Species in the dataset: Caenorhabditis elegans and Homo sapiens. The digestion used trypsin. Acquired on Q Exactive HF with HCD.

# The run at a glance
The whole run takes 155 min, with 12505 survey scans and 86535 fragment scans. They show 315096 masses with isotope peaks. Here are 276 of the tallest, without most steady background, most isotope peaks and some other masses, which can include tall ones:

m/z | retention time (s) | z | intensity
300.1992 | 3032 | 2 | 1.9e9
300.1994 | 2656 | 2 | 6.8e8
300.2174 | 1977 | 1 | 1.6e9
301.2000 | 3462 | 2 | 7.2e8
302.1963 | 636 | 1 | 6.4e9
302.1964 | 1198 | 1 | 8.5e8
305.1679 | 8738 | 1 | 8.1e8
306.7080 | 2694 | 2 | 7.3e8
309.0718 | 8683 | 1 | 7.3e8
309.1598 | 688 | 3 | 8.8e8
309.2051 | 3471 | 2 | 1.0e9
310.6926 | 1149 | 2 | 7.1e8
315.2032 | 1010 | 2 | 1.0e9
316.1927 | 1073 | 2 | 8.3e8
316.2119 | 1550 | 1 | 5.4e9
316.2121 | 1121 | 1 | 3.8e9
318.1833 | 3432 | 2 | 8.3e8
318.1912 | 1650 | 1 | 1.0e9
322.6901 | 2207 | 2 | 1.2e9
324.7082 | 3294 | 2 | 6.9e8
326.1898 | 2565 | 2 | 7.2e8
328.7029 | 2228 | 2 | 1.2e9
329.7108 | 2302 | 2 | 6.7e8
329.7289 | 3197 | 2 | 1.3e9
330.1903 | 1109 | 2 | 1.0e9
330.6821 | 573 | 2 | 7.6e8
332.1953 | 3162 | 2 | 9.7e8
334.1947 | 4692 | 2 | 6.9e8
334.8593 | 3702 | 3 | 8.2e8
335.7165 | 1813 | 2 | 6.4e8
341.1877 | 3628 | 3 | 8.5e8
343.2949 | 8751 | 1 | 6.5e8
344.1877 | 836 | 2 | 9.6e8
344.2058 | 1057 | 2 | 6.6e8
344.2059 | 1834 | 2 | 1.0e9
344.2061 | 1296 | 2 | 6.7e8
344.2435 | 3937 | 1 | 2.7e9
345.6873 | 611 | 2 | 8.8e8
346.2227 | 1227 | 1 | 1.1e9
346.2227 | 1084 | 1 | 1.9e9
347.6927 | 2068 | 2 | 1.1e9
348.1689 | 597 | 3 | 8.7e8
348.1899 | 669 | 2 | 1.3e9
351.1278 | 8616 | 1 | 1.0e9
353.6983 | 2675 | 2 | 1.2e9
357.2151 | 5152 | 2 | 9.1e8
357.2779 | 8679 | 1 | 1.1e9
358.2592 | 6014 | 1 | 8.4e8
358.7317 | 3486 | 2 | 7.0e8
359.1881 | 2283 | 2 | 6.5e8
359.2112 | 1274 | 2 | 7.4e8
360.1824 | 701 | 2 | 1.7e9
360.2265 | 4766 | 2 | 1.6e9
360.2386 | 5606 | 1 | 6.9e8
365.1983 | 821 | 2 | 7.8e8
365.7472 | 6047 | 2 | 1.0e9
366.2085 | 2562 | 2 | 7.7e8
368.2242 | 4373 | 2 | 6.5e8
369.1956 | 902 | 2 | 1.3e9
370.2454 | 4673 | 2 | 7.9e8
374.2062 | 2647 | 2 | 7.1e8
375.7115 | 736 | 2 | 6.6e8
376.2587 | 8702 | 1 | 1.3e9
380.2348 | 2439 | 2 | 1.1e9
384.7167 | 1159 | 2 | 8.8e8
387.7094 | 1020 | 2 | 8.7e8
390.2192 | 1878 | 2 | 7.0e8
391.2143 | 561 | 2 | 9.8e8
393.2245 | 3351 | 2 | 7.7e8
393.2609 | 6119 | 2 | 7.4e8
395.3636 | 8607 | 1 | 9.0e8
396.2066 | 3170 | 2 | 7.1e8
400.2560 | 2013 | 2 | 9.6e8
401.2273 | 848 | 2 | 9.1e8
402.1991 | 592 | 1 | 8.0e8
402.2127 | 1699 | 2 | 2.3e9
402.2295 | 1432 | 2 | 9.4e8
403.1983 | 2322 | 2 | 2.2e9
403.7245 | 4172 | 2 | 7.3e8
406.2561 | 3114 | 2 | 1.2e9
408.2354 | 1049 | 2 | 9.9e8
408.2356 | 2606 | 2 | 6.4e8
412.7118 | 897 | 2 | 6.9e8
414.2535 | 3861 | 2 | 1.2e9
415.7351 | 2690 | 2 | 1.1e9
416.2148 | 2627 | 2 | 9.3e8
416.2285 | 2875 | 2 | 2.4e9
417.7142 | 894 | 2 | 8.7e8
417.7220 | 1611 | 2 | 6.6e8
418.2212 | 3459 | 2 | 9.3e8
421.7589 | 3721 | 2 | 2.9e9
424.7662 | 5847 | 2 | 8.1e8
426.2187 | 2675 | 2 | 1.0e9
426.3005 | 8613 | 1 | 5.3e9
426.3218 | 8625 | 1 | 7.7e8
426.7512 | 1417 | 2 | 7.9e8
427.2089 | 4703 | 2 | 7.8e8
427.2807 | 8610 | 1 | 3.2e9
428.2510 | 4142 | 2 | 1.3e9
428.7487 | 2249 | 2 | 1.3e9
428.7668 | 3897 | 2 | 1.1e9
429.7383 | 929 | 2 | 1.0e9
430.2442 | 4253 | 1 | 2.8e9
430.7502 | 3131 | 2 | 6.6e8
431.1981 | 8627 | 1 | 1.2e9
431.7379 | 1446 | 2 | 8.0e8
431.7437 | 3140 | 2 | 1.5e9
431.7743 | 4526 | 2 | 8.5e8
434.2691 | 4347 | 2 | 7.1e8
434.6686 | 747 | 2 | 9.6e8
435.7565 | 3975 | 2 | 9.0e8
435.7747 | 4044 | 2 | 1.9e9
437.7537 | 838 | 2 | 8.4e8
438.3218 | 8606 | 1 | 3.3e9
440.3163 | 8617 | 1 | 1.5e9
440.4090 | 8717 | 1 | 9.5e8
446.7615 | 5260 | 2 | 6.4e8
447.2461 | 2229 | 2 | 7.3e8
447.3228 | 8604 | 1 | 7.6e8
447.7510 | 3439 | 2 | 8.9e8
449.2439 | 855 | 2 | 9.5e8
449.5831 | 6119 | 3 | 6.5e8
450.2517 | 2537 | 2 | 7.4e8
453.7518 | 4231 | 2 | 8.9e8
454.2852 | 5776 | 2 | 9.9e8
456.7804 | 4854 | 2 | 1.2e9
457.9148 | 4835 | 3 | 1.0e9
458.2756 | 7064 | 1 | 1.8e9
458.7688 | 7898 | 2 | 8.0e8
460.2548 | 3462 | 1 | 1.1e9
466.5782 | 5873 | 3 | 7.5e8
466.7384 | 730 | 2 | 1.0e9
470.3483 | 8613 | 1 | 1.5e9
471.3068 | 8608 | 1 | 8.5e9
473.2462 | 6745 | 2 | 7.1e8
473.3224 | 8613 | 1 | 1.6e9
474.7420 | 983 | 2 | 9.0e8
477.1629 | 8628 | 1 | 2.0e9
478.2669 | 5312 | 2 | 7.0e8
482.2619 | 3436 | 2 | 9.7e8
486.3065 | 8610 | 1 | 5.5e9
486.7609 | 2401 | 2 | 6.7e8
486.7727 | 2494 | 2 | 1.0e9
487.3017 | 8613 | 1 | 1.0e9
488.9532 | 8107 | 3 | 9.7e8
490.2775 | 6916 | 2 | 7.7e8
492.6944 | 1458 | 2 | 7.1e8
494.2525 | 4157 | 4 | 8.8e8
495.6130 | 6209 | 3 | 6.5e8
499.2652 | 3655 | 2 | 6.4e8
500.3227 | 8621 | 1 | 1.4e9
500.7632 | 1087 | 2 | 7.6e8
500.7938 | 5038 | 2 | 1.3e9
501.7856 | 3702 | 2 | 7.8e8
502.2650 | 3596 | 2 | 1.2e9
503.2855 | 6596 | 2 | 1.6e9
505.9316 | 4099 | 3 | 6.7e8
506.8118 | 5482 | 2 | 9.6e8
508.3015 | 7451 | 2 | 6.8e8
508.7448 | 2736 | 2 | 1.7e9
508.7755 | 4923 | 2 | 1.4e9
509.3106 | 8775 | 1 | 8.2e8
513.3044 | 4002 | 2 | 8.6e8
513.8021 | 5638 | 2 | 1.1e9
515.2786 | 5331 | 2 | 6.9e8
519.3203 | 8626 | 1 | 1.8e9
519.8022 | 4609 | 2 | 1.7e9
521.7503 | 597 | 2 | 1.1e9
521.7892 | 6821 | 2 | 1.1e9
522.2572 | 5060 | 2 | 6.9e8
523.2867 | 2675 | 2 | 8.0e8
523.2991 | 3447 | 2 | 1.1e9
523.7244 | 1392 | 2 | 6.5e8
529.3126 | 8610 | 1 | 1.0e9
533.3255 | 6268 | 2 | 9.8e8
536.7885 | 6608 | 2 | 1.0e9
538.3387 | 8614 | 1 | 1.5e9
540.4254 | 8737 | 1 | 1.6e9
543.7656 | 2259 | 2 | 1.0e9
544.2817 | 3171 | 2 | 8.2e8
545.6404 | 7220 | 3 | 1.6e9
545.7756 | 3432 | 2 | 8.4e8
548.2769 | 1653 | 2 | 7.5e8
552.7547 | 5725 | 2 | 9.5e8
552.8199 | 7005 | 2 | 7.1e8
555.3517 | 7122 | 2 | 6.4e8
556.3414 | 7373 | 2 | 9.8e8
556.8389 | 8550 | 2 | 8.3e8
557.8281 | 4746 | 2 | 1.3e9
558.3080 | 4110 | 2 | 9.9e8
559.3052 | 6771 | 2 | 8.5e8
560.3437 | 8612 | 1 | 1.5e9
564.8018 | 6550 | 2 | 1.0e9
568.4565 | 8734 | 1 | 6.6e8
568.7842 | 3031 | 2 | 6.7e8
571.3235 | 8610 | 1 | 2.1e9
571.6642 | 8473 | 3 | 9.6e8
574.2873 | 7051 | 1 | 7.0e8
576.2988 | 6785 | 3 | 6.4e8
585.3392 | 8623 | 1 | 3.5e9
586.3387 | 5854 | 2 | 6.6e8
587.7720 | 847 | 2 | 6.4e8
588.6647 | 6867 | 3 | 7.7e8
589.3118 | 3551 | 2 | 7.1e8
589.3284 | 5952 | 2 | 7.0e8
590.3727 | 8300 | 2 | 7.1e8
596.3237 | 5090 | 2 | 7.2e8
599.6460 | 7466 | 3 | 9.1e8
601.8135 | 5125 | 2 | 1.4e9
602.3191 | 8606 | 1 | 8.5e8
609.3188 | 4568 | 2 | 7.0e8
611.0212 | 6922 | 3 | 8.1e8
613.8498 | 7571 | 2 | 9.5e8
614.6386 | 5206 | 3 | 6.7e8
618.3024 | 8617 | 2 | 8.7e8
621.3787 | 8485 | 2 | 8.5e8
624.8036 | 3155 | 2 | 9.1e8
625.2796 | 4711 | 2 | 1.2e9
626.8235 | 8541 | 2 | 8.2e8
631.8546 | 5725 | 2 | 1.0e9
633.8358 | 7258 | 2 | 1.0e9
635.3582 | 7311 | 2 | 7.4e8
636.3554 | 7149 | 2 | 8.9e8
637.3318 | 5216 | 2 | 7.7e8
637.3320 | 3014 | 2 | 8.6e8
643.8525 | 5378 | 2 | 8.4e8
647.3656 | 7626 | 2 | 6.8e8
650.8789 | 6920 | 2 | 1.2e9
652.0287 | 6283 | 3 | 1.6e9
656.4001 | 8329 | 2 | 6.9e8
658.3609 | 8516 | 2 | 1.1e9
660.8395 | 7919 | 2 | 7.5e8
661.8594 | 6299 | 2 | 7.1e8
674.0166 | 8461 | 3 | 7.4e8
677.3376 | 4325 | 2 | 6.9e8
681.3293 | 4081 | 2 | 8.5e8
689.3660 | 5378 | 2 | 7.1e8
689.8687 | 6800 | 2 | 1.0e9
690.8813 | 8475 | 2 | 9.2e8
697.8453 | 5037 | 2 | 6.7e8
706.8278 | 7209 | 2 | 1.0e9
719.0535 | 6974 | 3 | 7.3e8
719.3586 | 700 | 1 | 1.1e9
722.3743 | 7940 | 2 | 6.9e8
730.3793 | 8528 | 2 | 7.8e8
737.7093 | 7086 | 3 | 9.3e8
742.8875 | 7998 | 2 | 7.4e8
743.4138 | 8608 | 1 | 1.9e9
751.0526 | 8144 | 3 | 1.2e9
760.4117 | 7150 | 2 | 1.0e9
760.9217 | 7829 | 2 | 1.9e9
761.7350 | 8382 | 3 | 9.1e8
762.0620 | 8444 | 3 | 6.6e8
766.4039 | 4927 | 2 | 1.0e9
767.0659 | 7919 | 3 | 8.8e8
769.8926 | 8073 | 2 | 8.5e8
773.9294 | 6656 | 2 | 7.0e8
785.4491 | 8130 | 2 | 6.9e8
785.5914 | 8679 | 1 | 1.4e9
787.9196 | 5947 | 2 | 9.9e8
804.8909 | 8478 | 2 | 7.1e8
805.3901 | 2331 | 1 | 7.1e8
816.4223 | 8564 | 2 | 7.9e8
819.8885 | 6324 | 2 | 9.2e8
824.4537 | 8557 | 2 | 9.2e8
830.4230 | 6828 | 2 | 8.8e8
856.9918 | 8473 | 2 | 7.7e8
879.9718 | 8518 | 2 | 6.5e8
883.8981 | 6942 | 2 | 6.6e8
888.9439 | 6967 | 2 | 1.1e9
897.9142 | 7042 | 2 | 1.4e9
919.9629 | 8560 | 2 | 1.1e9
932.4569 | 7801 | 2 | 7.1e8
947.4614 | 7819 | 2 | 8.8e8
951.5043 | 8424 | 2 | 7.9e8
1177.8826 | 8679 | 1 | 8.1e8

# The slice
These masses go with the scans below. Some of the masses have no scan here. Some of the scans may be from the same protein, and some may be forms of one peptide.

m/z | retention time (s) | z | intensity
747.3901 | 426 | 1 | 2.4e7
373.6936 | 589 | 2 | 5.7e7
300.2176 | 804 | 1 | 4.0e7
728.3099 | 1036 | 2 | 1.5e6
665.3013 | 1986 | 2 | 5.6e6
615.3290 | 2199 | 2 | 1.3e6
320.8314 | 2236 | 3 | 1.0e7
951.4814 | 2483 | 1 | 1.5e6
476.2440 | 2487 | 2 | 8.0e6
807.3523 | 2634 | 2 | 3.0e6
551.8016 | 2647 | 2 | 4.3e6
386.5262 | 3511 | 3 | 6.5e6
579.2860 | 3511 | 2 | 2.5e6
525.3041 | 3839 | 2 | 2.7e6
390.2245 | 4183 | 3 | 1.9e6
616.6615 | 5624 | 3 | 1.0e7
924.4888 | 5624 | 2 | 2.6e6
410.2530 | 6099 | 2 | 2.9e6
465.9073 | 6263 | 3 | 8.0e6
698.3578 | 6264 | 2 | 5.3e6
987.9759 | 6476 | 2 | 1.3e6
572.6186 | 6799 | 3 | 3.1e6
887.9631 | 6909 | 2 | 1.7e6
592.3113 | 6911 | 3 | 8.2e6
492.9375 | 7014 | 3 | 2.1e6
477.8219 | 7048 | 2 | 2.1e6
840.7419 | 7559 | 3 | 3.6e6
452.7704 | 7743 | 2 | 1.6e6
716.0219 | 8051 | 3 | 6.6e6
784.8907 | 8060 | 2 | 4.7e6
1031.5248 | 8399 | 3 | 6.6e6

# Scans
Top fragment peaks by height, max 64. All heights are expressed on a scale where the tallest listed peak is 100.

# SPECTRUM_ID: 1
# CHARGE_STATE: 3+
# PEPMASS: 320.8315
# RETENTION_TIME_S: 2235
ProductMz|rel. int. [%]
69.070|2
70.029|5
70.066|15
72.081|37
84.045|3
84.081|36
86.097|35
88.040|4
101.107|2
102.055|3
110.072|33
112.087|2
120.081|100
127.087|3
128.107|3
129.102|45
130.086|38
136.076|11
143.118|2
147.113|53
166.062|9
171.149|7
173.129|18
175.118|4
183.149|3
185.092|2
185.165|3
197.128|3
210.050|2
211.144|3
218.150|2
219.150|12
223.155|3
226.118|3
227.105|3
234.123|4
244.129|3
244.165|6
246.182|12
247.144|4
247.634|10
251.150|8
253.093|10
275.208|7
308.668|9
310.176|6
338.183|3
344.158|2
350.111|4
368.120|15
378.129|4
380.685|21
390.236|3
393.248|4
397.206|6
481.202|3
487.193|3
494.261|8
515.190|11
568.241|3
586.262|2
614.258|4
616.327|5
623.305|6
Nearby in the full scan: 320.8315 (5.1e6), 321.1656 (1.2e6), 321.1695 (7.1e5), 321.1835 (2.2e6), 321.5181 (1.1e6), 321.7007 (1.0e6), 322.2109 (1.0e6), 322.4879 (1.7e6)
Assignment: SIHDDFVK - 0.99
Explained peaks:
y1 147.113
y2 246.182
y3 393.248
y3(2+) 197.128
y5 623.305
y6(2+) 380.685
b3 338.183
b4(2+) 227.105
b5 568.241
y1-18 129.102
y1-17 130.086
a2 173.129
internal-FV-28 219.150
internal-IH-28 223.155
internal-FV 247.144
internal-IH 251.150
internal-HD 253.093
internal-HDD 368.120
internal-DDF 378.129
internal-IHDD 481.202
internal-HDDF 515.190
imm. V 72.081
imm. K-17 84.081
imm. L/I 86.097
imm. D 88.040
imm. K 101.107
imm. H 110.072
imm. F 120.081

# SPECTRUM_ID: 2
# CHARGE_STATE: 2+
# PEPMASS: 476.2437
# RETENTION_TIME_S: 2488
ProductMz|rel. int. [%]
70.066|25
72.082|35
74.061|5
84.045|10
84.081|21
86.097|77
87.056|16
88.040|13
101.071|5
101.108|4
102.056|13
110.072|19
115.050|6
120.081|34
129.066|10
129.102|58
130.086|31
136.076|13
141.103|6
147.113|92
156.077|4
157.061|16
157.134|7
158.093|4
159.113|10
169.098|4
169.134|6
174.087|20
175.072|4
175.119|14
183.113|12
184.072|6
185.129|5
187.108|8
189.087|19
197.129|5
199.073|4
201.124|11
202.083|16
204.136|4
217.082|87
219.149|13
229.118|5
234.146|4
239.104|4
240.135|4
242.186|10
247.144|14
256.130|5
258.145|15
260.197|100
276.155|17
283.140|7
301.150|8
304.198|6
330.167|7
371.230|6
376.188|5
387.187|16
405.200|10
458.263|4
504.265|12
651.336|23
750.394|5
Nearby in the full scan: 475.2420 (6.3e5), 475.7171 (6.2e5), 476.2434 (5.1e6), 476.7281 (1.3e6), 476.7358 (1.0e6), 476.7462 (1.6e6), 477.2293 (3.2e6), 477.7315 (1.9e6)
Assignment: NSVFVEEK - 0.99
Explained peaks:
y1 147.113
y2 276.155
y3 405.200
y4 504.265
y5 651.336
y6 750.394
b2 202.083
b3 301.150
y1-18 129.102
y1-17 130.086
y2-18 258.145
y3-18 387.187
b2-18 184.072
b3-18 283.140
a1 87.056
a2 174.087
internal-FVE 376.188
imm. V 72.082
imm. E-18 84.045
imm. K-17 84.081
imm. K 101.108
imm. E 102.056
imm. F 120.081

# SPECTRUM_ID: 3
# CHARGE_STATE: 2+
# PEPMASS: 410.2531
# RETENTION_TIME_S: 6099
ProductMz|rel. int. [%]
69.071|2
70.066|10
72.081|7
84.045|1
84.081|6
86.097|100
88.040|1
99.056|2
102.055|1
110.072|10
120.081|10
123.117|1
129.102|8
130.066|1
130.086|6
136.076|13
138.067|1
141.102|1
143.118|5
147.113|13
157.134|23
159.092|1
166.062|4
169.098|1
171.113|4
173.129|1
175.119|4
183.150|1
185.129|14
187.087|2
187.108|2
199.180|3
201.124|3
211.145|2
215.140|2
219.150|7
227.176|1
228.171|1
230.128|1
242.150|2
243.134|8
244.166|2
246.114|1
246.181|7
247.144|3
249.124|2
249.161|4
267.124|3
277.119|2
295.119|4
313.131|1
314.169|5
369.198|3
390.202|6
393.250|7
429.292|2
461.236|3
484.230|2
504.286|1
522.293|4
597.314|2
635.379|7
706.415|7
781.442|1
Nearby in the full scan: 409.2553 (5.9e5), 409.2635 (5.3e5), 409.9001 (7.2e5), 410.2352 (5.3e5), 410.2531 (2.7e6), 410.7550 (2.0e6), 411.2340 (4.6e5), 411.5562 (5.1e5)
Assignment: LALEFVK - 0.95
Explained peaks:
y1 147.113
y2 246.181
y3 393.250
y4 522.293
y5 635.379
y6 706.415
b2 185.129
y1-18 129.102
y1-17 130.086
y2-18 228.171
y4-18 504.286
a2 157.134
internal-LE-28 215.140
internal-FV-28 219.150
internal-LE 243.134
internal-FV 247.144
internal-EF-28 249.124
internal-EF 277.119
internal-ALE 314.169
internal-LEF 390.202
imm. V 72.081
imm. E-18 84.045
imm. K-17 84.081
imm. L/I 86.097
imm. E 102.055
imm. F 120.081

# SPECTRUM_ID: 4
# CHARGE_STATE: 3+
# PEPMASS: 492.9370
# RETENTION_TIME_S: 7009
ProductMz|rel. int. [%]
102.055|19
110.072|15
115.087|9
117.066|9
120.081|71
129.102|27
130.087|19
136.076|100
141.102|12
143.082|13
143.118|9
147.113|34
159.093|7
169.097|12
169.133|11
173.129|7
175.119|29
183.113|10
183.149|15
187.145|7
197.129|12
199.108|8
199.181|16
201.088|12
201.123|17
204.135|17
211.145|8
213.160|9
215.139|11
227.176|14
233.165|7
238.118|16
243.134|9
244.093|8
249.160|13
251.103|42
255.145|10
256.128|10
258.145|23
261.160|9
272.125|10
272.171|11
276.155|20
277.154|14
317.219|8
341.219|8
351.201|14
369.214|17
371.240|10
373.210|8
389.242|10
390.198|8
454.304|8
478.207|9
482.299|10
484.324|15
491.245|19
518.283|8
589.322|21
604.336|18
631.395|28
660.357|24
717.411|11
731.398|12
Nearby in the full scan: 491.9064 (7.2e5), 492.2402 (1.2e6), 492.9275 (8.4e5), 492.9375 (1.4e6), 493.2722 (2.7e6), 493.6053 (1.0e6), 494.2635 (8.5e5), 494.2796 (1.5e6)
Assignment: LPGTIYTAAAEIEK - 0.99
Explained peaks:
y1 147.113
y2 276.155
y3 389.242
y4 518.283
y5 589.322
y6 660.357
y7 731.398
b2 211.145
b4 369.214
b5 482.299
y1-18 129.102
y1-17 130.087
y2-18 258.145
b4-18 351.201
a2 183.149
a4 341.219
a5 454.304
internal-PGT-18 238.118
internal-PGT 256.128
internal-AAE 272.125
imm. E 102.055
imm. Y 136.076

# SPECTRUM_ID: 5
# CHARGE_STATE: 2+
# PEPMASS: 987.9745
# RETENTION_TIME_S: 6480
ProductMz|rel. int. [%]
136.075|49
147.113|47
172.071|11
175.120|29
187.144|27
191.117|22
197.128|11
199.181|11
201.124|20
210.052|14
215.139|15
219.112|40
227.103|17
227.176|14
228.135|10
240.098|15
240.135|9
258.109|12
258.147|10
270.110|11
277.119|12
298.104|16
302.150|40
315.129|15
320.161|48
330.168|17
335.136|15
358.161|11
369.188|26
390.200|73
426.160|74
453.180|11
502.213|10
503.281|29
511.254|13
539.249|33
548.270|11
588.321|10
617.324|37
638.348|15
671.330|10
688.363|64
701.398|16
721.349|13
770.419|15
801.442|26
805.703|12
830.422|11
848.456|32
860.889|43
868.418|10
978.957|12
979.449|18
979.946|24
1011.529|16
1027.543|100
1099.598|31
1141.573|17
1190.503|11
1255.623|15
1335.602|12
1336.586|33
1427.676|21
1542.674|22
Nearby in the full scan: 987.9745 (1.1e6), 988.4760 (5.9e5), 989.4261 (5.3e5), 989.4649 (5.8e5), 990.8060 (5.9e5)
Assignment: FATLDGDNNPEIANIGGEK - 0.99
Explained peaks:
y1 147.113
y4 390.200
y5 503.281
y6 617.324
y7 688.363
y8 801.442
y10 1027.543
y11 1141.573
y12 1255.623
y14 1427.676
b2 219.112
b3 320.161
b5 548.270
y2-18 258.147
y7-17 671.330
b3-18 302.150
a2 191.117
p-18(2+) 978.957
p-17(2+) 979.449
internal-TL-28 187.144
internal-TL-18 197.128
internal-TL 215.139
internal-PE 227.103
internal-NI 228.135
internal-PEIANI 638.348
p-17(2+)+i 979.946

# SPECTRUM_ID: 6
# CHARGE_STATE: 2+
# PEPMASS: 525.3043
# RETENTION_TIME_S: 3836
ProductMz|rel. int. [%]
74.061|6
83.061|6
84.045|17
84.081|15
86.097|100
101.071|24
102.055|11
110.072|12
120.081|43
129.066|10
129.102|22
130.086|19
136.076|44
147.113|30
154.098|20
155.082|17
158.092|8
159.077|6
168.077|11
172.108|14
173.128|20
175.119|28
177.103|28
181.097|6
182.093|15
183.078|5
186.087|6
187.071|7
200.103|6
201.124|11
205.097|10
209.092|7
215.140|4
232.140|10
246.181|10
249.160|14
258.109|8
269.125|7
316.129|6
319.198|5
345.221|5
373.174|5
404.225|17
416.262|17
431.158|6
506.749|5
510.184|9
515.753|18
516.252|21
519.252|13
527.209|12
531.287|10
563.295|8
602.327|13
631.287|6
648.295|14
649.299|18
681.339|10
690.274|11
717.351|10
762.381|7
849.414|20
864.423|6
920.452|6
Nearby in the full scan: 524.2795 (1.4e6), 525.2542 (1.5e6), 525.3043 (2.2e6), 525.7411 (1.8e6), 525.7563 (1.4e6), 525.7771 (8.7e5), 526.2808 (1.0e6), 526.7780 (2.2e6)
Assignment: LYQNLVATK - 0.90
Explained peaks:
y1 147.113
y3 319.198
b4 519.252
y1-18 129.102
y1-17 130.086
y4-17(2+) 201.124
a2 249.160
imm. T 74.061
imm. Q-17 84.045
imm. K-17 84.081
imm. L/I 86.097
imm. Q 101.071
imm. Y 136.076
Likely interfering peptide: QGFDADAIGR (2+, m/z 525.26): y1 175.119, b2 186.087, y2 232.140, y4 416.262, y5 531.287, y6 602.327, y7 717.351, y8 864.423

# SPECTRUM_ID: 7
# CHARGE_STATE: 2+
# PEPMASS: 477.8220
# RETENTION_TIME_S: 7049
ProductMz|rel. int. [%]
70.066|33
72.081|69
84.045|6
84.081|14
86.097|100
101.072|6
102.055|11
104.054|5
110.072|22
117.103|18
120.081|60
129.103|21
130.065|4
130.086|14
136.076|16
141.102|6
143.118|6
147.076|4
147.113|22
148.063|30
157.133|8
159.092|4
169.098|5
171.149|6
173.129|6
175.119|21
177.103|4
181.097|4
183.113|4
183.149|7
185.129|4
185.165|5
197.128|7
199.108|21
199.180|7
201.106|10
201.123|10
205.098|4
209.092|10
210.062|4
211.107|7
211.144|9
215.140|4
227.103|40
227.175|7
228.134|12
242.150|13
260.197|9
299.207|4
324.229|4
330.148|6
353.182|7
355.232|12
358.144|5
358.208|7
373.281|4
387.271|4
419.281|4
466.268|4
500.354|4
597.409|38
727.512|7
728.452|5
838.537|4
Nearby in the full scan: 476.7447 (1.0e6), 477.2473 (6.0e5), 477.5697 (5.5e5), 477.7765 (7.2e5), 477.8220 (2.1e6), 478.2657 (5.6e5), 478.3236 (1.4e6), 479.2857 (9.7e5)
Assignment: VQLQLILK - 0.40
Explained peaks:
y1 147.113
y2 260.197
y3 373.281
y6 727.512
b2 228.134
y1-18 129.103
y1-17 130.086
y7-17 838.537
b2-17 211.107
internal-LQL 355.232
imm. V 72.081
imm. Q-17 84.045
imm. K-17 84.081
imm. L/I 86.097
imm. Q 101.072

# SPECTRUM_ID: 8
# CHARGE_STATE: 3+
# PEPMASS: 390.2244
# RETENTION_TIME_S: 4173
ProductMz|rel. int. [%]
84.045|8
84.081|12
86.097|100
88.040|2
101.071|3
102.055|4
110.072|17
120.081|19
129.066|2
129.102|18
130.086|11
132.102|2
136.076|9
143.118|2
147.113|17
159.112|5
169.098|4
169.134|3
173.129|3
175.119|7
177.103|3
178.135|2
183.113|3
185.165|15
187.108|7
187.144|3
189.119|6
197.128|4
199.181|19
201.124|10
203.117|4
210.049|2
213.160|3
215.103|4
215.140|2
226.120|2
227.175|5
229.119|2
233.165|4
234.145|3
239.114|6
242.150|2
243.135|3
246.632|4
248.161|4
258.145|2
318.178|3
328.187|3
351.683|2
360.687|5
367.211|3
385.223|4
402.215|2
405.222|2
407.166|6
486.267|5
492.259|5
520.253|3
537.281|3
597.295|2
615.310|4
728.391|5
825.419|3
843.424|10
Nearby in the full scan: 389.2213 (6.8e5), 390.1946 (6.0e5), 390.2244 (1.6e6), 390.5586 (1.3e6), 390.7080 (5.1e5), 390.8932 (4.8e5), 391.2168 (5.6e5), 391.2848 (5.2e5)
Assignment: ILVDLETHTK - 0.99
Explained peaks:
y1 147.113
y2 248.161
y3 385.223
y4 486.267
y5 615.310
y6 728.391
y7 843.424
b2 227.175
y1-18 129.102
y1-17 130.086
y3-18 367.211
y5-18 597.295
y7-18 825.419
a2 199.181
internal-LV-28 185.165
internal-VD-28 187.108
internal-DL-28 201.124
internal-LV 213.160
internal-VD 215.103
internal-LE-28 215.140
internal-DL 229.119
internal-TH 239.114
internal-LE 243.135
internal-LVD 328.187
imm. E-18 84.045
imm. K-17 84.081
imm. L/I 86.097
imm. D 88.040
imm. E 102.055
imm. H 110.072

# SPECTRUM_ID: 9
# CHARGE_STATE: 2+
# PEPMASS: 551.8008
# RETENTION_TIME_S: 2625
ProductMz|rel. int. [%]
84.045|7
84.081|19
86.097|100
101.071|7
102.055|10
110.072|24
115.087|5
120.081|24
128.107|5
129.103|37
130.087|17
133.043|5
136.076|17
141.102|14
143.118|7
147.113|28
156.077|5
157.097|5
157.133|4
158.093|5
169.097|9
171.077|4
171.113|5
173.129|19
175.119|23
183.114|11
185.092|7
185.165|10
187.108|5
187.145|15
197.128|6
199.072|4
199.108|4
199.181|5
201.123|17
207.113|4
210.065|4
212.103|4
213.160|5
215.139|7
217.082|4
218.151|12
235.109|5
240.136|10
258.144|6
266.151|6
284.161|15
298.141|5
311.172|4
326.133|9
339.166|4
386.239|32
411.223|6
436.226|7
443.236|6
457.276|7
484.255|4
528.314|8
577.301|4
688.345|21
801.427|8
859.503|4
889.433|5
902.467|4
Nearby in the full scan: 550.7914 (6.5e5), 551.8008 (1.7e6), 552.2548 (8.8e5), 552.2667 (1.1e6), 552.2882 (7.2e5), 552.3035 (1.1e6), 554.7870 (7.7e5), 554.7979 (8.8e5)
Assignment: VTTLC(+57.02)AAPAAK - 0.99
Explained peaks:
y1 147.113
y2 218.151
y4 386.239
y5 457.276
y6 528.314
y7 688.345
y8 801.427
y9 902.467
b2 201.123
y1-18 129.103
y1-17 130.087
b2-18 183.114
b3-18 284.161
a2 173.129
internal-AP-28 141.102
internal-AP 169.097
internal-TL-28 187.145
internal-TL-18 197.128
internal-TL 215.139
internal-AAP 240.136
internal-AAPA 311.172
imm. K-17 84.081
imm. L/I 86.097
imm. C(cam) 133.043

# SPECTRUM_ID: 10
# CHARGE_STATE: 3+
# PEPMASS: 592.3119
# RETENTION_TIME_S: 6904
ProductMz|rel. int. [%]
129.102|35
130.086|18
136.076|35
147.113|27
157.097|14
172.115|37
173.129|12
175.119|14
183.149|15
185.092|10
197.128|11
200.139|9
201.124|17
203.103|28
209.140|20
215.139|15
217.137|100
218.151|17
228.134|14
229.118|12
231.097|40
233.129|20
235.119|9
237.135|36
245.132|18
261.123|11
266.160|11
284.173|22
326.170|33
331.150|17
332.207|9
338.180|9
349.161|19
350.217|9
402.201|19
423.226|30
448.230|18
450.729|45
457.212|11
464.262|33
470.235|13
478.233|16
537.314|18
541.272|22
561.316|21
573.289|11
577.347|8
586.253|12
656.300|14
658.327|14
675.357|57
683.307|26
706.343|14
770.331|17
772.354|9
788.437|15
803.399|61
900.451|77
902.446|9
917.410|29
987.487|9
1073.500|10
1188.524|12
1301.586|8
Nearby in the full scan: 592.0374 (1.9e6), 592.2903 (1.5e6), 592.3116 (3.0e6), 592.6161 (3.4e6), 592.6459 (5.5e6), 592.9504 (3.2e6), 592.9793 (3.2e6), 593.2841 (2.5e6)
Assignment: NPHVLNISPPLDMEAK - 0.99
Explained peaks:
y1 147.113
y2 218.151
y4 478.233
y6 706.343
y7 803.399
y7(2+) 402.201
y8 900.451
y8(2+) 450.729
y9 987.487
b3 349.161
b4 448.230
b5 561.316
b6 675.357
b6(2+) 338.180
b7 788.437
y1-18 129.102
y1-17 130.086
y2-18 200.139
y2-17 201.124
b3-18 331.150
b6-17 658.327
internal-PLD 326.170
internal-HVL 350.217
internal-PPLD 423.226
internal-PLDM 457.212
internal-HVLN 464.262
internal-PLDME 586.253
internal-PPLDME 683.307
Likely interfering peptide: MLTELDGVFNDAGEHK (3+, m/z 592.62): b2 245.132, y2 284.173, y4 470.235, y5 541.272, y6 656.300, y8 917.410, y10 1073.500, y11 1188.524

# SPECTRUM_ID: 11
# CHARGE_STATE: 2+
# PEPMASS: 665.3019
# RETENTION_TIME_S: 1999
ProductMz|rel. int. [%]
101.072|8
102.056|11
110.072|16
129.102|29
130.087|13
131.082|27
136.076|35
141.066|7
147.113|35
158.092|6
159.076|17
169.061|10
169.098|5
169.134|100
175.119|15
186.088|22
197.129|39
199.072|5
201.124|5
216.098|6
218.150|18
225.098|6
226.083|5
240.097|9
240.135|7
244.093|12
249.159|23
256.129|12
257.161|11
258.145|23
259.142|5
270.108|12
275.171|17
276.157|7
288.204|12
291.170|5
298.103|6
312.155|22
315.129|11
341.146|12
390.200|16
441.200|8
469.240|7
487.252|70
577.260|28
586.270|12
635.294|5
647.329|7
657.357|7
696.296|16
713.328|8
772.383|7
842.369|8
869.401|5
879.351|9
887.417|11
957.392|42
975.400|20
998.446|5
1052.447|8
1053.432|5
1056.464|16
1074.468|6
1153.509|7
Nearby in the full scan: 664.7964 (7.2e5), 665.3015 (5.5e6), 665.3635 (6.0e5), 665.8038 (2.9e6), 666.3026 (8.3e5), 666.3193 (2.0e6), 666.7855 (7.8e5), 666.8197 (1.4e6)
Assignment: ANEQDDGLPGDAK - 0.99
Explained peaks:
y1 147.113
y2 218.150
y4 390.200
y5 487.252
y7 657.357
y8 772.383
y9 887.417
b2 186.088
b3 315.129
y1-18 129.102
y1-17 130.087
y2-17 201.124
y5-18 469.240
y9-18 869.401
y10-17 998.446
b2-17 169.061
b3-17 298.103
a2 158.092
internal-GDA 244.093
internal-PGD 270.108
internal-PGDA 341.146
imm. Q 101.072
imm. E 102.056

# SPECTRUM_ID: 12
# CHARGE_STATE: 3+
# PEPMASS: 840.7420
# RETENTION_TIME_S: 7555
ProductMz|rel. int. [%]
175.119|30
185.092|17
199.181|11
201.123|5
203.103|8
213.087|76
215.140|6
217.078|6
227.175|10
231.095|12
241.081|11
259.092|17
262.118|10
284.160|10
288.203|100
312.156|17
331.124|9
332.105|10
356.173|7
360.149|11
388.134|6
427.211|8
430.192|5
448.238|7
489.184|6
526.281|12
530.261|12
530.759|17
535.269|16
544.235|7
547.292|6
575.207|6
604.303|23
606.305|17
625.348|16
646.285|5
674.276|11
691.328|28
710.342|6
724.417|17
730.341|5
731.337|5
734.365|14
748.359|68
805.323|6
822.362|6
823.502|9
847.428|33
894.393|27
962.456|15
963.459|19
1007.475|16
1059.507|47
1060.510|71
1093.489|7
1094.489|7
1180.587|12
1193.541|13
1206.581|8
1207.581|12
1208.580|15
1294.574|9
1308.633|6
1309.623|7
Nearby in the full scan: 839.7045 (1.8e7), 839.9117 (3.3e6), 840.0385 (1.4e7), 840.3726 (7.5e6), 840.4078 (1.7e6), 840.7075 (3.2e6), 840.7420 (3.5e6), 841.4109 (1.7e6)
Assignment: FAHAVVVVTDDATGELC(+57.02)QASC(+57.02)IR isolated at M+1 - 0.99
Explained peaks:
y1 175.119
y2 288.203
y3 448.238
y4 535.269
y5 606.305
y6 734.365
y7 894.393
y8 1007.475
y10 1193.541
y11 1294.574
b3 356.173
b4 427.211
b5 526.281
b6 625.348
b7 724.417
b12-18(2+) 604.303

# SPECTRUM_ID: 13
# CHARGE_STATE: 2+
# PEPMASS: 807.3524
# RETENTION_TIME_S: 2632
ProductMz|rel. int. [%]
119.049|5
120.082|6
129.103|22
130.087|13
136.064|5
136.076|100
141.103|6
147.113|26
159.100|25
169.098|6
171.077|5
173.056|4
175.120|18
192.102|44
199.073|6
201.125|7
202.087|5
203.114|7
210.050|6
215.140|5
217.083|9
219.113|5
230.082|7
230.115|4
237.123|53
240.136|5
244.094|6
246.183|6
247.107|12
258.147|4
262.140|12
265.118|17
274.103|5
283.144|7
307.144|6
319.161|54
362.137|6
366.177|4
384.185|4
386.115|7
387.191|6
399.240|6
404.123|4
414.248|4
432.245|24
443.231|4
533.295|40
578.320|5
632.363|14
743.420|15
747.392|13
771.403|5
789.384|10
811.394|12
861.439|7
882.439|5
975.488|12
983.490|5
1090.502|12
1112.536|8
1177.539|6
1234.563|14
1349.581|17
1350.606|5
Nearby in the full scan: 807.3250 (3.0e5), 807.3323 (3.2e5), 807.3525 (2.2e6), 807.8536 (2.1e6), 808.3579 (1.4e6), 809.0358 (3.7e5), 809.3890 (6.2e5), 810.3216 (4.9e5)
Assignment: YTDGSDNNDVTIGDK - 0.99
Explained peaks:
y1 147.113
y2 262.140
y3 319.161
y4 432.245
y5 533.295
y6 632.363
y7 747.392
y8 861.439
y9 975.488
y10 1090.502
y11 1177.539
y12 1234.563
y13 1349.581
b2 265.118
y1-18 129.103
y1-17 130.087
b2-18 247.107
b3-18 362.137
a2 237.123
internal-DG 173.056
internal-TD-18 199.073
internal-VT 201.125
internal-TI 215.140
internal-TD 217.083
internal-TDG 274.103
internal-TIGD 387.191
imm. Y 136.076

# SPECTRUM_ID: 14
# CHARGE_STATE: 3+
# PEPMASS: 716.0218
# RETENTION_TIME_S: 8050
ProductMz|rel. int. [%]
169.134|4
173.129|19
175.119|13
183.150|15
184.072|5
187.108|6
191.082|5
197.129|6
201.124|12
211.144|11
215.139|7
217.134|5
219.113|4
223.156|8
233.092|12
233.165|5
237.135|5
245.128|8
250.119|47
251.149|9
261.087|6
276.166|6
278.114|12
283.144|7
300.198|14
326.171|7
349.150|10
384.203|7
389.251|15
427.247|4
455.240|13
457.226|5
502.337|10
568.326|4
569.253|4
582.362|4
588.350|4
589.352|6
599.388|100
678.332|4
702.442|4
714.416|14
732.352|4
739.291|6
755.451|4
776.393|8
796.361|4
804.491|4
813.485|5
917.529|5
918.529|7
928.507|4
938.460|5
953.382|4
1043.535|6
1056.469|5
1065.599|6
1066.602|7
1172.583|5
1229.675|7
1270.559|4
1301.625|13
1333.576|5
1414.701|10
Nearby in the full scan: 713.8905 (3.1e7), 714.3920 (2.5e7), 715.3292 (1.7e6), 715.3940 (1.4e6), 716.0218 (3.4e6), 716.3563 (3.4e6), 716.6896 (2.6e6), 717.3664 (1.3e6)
Assignment: NYAFVHIEEDDVDPIITR - 0.99
Explained peaks:
y1 175.119
y2 276.166
y3 389.251
y4 502.337
y5 599.388
y5(2+) 300.198
y6 714.416
y7 813.485
y8 928.507
y9 1043.535
y10 1172.583
y11 1301.625
y12 1414.701
y13(2+) 776.393
b2 278.114
b3 349.150
b6 732.352
b11 1333.576
y5-17 582.362
b2-17 261.087
a2 250.119
internal-PI-28 183.150
internal-IT-18 197.129
internal-PI 211.144
internal-IT 215.139
internal-AF 219.113
internal-HI-28 223.156
internal-VH 237.135
internal-HI 251.149
internal-DPI 326.171
internal-FVH 384.203
internal-AFVH 455.240

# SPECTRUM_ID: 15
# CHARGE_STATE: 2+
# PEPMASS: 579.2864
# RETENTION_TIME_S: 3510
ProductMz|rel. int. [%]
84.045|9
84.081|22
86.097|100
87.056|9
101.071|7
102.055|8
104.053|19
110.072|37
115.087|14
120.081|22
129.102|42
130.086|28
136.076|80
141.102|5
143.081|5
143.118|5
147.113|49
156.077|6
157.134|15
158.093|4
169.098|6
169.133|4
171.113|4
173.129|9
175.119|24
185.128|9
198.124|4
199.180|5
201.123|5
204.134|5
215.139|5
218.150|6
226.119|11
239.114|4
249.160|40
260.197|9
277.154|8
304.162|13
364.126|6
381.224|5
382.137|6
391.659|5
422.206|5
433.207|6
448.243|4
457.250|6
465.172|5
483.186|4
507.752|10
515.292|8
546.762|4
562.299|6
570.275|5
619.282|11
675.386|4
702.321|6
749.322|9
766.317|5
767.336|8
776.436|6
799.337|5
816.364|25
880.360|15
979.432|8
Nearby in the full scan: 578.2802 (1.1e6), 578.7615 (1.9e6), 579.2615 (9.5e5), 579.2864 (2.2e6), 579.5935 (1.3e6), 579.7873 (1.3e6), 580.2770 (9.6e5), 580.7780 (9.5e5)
Assignment: EDHTLGNMLK - 0.99
Explained peaks:
y1 147.113
y2 260.197
y5 562.299
y6 675.386
y7 776.436
y8(2+) 457.250
b3 382.137
b4 483.186
b7 767.336
y1-18 129.102
y1-17 130.086
y8-18(2+) 448.243
b3-18 364.126
b4-18 465.172
b7-18 749.322
b8-18 880.360
a1 102.055
p-18(2+) 570.275
imm. E-18 84.045
imm. K-17 84.081
imm. L/I 86.097
imm. N 87.056
imm. M 104.053
imm. H 110.072

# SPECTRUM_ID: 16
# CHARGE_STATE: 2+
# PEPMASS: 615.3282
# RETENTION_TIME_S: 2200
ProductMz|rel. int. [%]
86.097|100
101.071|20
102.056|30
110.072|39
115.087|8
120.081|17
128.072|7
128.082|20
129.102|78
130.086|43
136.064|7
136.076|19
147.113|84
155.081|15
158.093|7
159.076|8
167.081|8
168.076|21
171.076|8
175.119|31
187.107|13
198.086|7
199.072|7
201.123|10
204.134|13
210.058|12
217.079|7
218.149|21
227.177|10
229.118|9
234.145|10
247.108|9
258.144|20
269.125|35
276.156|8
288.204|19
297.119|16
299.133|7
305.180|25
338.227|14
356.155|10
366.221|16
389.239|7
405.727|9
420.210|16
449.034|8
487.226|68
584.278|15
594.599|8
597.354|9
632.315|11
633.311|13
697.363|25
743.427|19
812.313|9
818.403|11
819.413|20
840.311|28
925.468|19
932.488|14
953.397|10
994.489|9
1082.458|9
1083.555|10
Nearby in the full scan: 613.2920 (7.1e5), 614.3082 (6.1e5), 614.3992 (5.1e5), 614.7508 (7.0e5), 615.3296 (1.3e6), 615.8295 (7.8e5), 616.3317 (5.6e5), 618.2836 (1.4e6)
Assignment: RSAGDPIIDSAK - 0.99
Explained peaks:
y1 147.113
y2 218.149
y3 305.180
y4 420.210
y7 743.427
b5 487.226
b6 584.278
b7 697.363
b8(2+) 405.727
b9 925.468
b11 1083.555
y1-18 129.102
y1-17 130.086
y2-17 201.123
b10-18 994.489
imm. L/I 86.097

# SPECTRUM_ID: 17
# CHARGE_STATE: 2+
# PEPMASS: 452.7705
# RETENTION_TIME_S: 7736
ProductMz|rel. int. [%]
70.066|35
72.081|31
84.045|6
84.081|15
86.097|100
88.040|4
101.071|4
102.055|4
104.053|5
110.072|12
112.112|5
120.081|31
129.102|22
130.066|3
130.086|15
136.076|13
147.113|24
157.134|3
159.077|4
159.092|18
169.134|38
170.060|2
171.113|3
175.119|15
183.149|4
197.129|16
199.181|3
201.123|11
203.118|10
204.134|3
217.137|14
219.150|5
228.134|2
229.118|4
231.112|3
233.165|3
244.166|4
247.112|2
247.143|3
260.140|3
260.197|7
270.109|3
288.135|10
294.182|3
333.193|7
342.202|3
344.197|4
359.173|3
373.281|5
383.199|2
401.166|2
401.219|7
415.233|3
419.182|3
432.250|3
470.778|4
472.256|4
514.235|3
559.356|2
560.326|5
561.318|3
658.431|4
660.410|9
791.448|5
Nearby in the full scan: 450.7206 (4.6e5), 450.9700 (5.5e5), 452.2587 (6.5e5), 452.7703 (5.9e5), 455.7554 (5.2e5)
Assignment: LMTWLLK - 0.99
Explained peaks:
y1 147.113
y2 260.197
y3 373.281
y4 559.356
y5 660.410
y6 791.448
y1-18 129.102
y1-17 130.086
a2 217.137
internal-TWL 401.219
imm. K-17 84.081
imm. L/I 86.097
imm. M 104.053
imm. W 159.092

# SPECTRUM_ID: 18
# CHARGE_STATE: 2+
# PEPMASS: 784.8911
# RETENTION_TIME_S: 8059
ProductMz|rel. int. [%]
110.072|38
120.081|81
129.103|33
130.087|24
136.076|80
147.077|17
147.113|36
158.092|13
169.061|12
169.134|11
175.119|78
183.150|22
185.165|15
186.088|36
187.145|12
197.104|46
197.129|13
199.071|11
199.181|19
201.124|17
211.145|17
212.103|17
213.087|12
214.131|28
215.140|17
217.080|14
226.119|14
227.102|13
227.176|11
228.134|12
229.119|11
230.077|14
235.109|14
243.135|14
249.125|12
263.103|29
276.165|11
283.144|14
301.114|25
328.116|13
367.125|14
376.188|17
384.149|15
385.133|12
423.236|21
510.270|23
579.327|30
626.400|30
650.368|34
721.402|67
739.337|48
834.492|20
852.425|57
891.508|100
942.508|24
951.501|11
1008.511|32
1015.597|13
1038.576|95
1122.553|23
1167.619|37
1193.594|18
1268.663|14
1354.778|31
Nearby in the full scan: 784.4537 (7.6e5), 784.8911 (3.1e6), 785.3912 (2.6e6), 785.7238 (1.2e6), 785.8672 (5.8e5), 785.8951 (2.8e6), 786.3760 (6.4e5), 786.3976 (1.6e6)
Assignment: ANDTEFGLAAGVFTR - 0.99
Explained peaks:
y1 175.119
y2 276.165
y3 423.236
y5 579.327
y6 650.368
y7 721.402
y8 834.492
y9 891.508
y10 1038.576
y11 1167.619
y12 1268.663
b2 186.088
b3 301.114
b2-17 169.061
b4-18 384.149
b4-17 385.133
a2 158.092
internal-AGV 228.134
internal-ND 230.077
internal-FT 249.125
imm. F 120.081

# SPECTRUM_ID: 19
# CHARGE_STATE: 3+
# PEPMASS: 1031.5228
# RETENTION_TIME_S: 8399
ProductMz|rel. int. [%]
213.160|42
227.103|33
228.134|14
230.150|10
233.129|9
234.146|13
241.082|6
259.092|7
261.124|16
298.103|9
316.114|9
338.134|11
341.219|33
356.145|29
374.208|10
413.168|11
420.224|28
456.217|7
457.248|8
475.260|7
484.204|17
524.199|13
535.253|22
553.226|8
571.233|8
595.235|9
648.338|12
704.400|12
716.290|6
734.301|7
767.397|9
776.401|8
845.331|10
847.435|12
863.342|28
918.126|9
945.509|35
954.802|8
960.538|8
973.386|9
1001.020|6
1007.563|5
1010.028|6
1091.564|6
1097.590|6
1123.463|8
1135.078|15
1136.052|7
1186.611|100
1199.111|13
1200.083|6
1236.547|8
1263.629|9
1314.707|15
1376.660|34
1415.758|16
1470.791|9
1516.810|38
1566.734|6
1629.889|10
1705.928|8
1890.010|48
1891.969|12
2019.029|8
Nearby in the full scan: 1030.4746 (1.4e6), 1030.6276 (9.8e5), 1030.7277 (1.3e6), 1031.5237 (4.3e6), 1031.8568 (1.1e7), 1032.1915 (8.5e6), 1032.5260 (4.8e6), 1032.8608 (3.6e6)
Assignment: IVQPEEGASYEPYITTKPELAQIDWSK - 0.99
Explained peaks:
y2 234.146
y3 420.224
y4 535.253
y5 648.338
y6 776.401
y7 847.435
y10 1186.611
y11 1314.707
y12 1415.758
y13 1516.810
y14 1629.889
y16 1890.010
y16(2+) 945.509
y17 2019.029
y17(2+) 1010.028
y18(2+) 1091.564
y19(2+) 1135.078
y21(2+) 1199.111
y22(2+) 1263.629
y24(3+) 918.126
b2 213.160
b3 341.219
y17-18(2+) 1001.020
internal-PE 227.103
internal-VQ 228.134
internal-TK 230.150
internal-PY-28 233.129
internal-EE-18 241.082
internal-EE 259.092
internal-PY 261.124
internal-EEG-18 298.103
internal-EEG 316.114
internal-PEE-18 338.134
internal-PEE 356.145
internal-PYI 374.208
internal-PEEG 413.168
internal-PYIT 475.260
internal-QPEE 484.204
internal-PYITTK 704.400

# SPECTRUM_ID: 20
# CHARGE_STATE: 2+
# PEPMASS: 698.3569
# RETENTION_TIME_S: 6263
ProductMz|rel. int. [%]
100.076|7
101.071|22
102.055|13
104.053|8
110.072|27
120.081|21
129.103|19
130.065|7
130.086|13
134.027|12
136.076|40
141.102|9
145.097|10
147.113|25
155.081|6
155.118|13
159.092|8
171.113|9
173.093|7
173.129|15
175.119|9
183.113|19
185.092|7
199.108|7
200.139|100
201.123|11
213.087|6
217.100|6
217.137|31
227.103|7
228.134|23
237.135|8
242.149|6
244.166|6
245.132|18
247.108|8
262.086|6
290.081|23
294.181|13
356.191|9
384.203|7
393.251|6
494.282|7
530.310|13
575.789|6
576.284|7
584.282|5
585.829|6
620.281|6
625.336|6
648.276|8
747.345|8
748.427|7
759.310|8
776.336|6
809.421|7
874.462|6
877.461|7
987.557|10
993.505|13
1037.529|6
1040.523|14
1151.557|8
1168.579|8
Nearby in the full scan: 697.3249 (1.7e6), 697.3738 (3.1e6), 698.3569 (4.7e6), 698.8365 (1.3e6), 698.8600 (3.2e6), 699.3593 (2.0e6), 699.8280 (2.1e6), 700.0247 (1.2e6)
Assignment: NIQYEAFHVFK - 0.99
Explained peaks:
y1 147.113
y2 294.181
y3 393.251
y4 530.310
y7 877.461
y8 1040.523
y9 1168.579
b2 228.134
b3 356.191
y1-18 129.103
y1-17 130.086
y9-17 1151.557
y9-18(2+) 575.789
y9-17(2+) 576.284
a2 200.139
internal-HV 237.135
internal-IQ 242.149
internal-FHV 384.203
imm. Q 101.071
imm. E 102.055
imm. H 110.072
imm. F 120.081
imm. Y 136.076

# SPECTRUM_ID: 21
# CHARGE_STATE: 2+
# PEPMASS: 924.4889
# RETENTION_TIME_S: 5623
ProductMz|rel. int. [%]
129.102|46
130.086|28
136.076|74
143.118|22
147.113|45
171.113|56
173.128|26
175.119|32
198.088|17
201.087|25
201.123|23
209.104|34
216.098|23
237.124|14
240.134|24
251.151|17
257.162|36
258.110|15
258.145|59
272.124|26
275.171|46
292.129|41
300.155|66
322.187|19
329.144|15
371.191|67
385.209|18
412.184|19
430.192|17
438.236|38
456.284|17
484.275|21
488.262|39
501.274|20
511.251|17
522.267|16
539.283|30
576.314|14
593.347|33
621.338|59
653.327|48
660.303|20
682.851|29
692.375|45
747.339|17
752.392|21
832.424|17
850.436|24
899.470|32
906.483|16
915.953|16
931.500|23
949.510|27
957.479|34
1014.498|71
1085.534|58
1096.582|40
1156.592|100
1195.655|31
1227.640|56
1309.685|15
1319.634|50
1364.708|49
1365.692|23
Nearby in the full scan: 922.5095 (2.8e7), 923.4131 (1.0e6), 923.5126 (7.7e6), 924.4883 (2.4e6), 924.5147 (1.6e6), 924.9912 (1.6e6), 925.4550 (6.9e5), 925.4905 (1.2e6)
Assignment: VAEALHAGTVFVNTYQK - 0.99
Explained peaks:
y1 147.113
y2 275.171
y3 438.236
y4 539.283
y5 653.327
y6 752.392
y7 899.470
y10 1156.592
y11 1227.640
y12 1364.708
y12(2+) 682.851
b2 171.113
b3 300.155
b4 371.191
b5 484.275
b6 621.338
b7 692.375
b9 850.436
b10 949.510
b11 1096.582
b12 1195.655
b13 1309.685
y1-18 129.102
y1-17 130.086
y2-18 257.162
y2-17 258.145
b9-18 832.424
b10-18 931.500
a2 143.118
a5 456.284
internal-TV-28 173.128
internal-NT-18 198.088
internal-AE 201.087
internal-TV 201.123
internal-HA 209.104
internal-NT 216.098
internal-LH 251.151
internal-AEA 272.124
internal-YQ 292.129
internal-ALH 322.187
internal-AEAL 385.209
imm. Y 136.076

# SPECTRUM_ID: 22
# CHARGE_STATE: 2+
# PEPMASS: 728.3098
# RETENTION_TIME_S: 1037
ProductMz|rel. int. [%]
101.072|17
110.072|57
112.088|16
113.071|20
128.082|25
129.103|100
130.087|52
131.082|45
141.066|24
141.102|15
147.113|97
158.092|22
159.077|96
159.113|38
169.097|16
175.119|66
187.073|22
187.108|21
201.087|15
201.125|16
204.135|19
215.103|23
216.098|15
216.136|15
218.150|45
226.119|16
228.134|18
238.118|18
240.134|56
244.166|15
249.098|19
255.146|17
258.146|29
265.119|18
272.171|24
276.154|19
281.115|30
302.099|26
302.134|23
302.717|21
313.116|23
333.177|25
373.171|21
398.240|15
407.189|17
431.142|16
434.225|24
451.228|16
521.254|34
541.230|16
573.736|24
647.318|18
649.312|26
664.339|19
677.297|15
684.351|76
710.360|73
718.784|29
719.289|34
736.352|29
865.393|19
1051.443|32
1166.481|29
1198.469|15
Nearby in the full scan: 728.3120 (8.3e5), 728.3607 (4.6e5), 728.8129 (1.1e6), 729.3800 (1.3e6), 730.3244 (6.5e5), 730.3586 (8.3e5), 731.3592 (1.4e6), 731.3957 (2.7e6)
Assignment: no peptide assigned

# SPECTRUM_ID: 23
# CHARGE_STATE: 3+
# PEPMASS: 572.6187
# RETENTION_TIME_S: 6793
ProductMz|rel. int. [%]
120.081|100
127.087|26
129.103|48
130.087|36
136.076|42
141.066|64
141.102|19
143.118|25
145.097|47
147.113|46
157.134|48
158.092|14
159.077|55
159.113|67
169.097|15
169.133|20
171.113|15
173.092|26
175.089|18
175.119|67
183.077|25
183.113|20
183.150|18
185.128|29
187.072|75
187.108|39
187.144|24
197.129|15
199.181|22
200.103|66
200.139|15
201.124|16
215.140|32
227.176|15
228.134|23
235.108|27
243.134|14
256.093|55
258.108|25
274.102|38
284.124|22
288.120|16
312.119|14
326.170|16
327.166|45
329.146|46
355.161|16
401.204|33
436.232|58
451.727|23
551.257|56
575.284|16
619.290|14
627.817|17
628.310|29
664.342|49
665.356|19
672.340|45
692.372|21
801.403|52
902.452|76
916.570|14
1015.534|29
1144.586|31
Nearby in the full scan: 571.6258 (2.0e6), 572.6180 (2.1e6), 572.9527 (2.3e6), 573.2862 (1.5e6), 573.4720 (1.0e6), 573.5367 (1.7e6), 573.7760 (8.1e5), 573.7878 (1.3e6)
Assignment: ADSVAQEITHIDFNR - 0.99
Explained peaks:
y1 175.119
y3 436.232
y4 551.257
y5 664.342
y6 801.403
y6(2+) 401.204
y7 902.452
y7(2+) 451.727
y8 1015.534
y9 1144.586
y11(2+) 672.340
b2 187.072
b3 274.102
y1-17 158.092
y10-18(2+) 627.817
y10-17(2+) 628.310
b3-18 256.093
b4-18 355.161
a2 159.077
internal-VA-28 143.118
internal-SV-28 159.113
internal-SV-18 169.097
internal-VA 171.113
internal-SV 187.108
internal-IT-28 187.144
internal-IT-18 197.129
internal-AQ 200.103
internal-IT 215.140
internal-EI 243.134
internal-QE 258.108
internal-AQE 329.146
imm. F 120.081

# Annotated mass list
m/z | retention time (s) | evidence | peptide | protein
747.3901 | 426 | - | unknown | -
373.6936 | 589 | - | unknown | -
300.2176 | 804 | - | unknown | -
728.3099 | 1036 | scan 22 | unknown | -
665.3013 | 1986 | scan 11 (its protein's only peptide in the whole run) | ANEQDDGLPGDAK | C01B4.6 (rests on one peptide)
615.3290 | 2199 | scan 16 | RSAGDPIIDSAK | rnp-1
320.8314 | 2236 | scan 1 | SIHDDFVK | alh-3
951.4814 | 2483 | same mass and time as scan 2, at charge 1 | NSVFVEEK | C10B5.3
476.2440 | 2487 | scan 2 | NSVFVEEK | C10B5.3
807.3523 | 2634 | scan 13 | YTDGSDNNDVTIGDK | WD_REPEATS_REGION domain-containing protein (A9D0C6)
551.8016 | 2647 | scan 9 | VTTLC(+57.02)AAPAAK | wdfy-2
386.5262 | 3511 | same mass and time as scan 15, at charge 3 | EDHTLGNMLK | rpb-11
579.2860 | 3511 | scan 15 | EDHTLGNMLK | rpb-11
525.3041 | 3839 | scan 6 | LYQNLVATK | gtf-2h1
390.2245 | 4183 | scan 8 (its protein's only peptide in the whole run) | ILVDLETHTK | blos-7 (rests on one peptide)
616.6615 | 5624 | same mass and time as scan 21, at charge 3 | VAEALHAGTVFVNTYQK | alh-3
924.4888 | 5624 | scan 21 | VAEALHAGTVFVNTYQK | alh-3
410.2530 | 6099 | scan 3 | LALEFVK | glit-1
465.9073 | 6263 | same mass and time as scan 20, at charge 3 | NIQYEAFHVFK | mop-25.2
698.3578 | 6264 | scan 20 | NIQYEAFHVFK | mop-25.2
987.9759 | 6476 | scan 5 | FATLDGDNNPEIANIGGEK | famp-1
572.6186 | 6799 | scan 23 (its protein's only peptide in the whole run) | ADSVAQEITHIDFNR | mtm-3 (rests on one peptide)
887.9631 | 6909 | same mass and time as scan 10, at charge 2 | NPHVLNISPPLDMEAK | dhs-18
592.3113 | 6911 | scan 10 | NPHVLNISPPLDMEAK | dhs-18
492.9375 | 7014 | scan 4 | LPGTIYTAAAEIEK | dhs-18
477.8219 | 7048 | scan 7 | VQLQLILK (only a guess) | gtf-2h1, if the peptide is right
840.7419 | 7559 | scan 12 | FAHAVVVVTDDATGELC(+57.02)QASC(+57.02)IR isolated at M+1 | C10B5.3
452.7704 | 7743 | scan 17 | LMTWLLK | famp-1
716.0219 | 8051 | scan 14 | NYAFVHIEEDDVDPIITR | rnp-1
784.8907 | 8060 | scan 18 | ANDTEFGLAAGVFTR | alh-3
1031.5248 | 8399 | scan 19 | IVQPEEGASYEPYITTKPELAQIDWSK | alh-3

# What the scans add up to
- Scans 1, 18, 19 and 21: 4 peptides of 10-formyltetrahydrofolate dehydrogenase (alh-3, G5ECV9). These scans cover residues 197-223, 724-731, 833-847 and 855-871 of its 908 residues.
- Scans 2 and 12: 2 peptides of Uncharacterized protein (C10B5.3, O16319). These scans cover residues 33-55 and 98-105 of its 148 residues.
- Scans 4 and 10: 2 peptides of Hydroxysteroid dehydrogenase-like protein 2 (dhs-18, Q18639). These scans cover residues 53-66 and 148-163 of its 293 residues.
- Scans 5 and 17: 2 peptides of ILEI/PANDER domain-containing protein (famp-1, Q688B0). These scans cover residues 24-42 and 140-146 of its 822 residues.
- Scans 14 and 16: 2 peptides of RNA-binding protein rnp-1 (rnp-1, Q10667). These scans cover residues 37-54 and 126-137 of its 305 residues.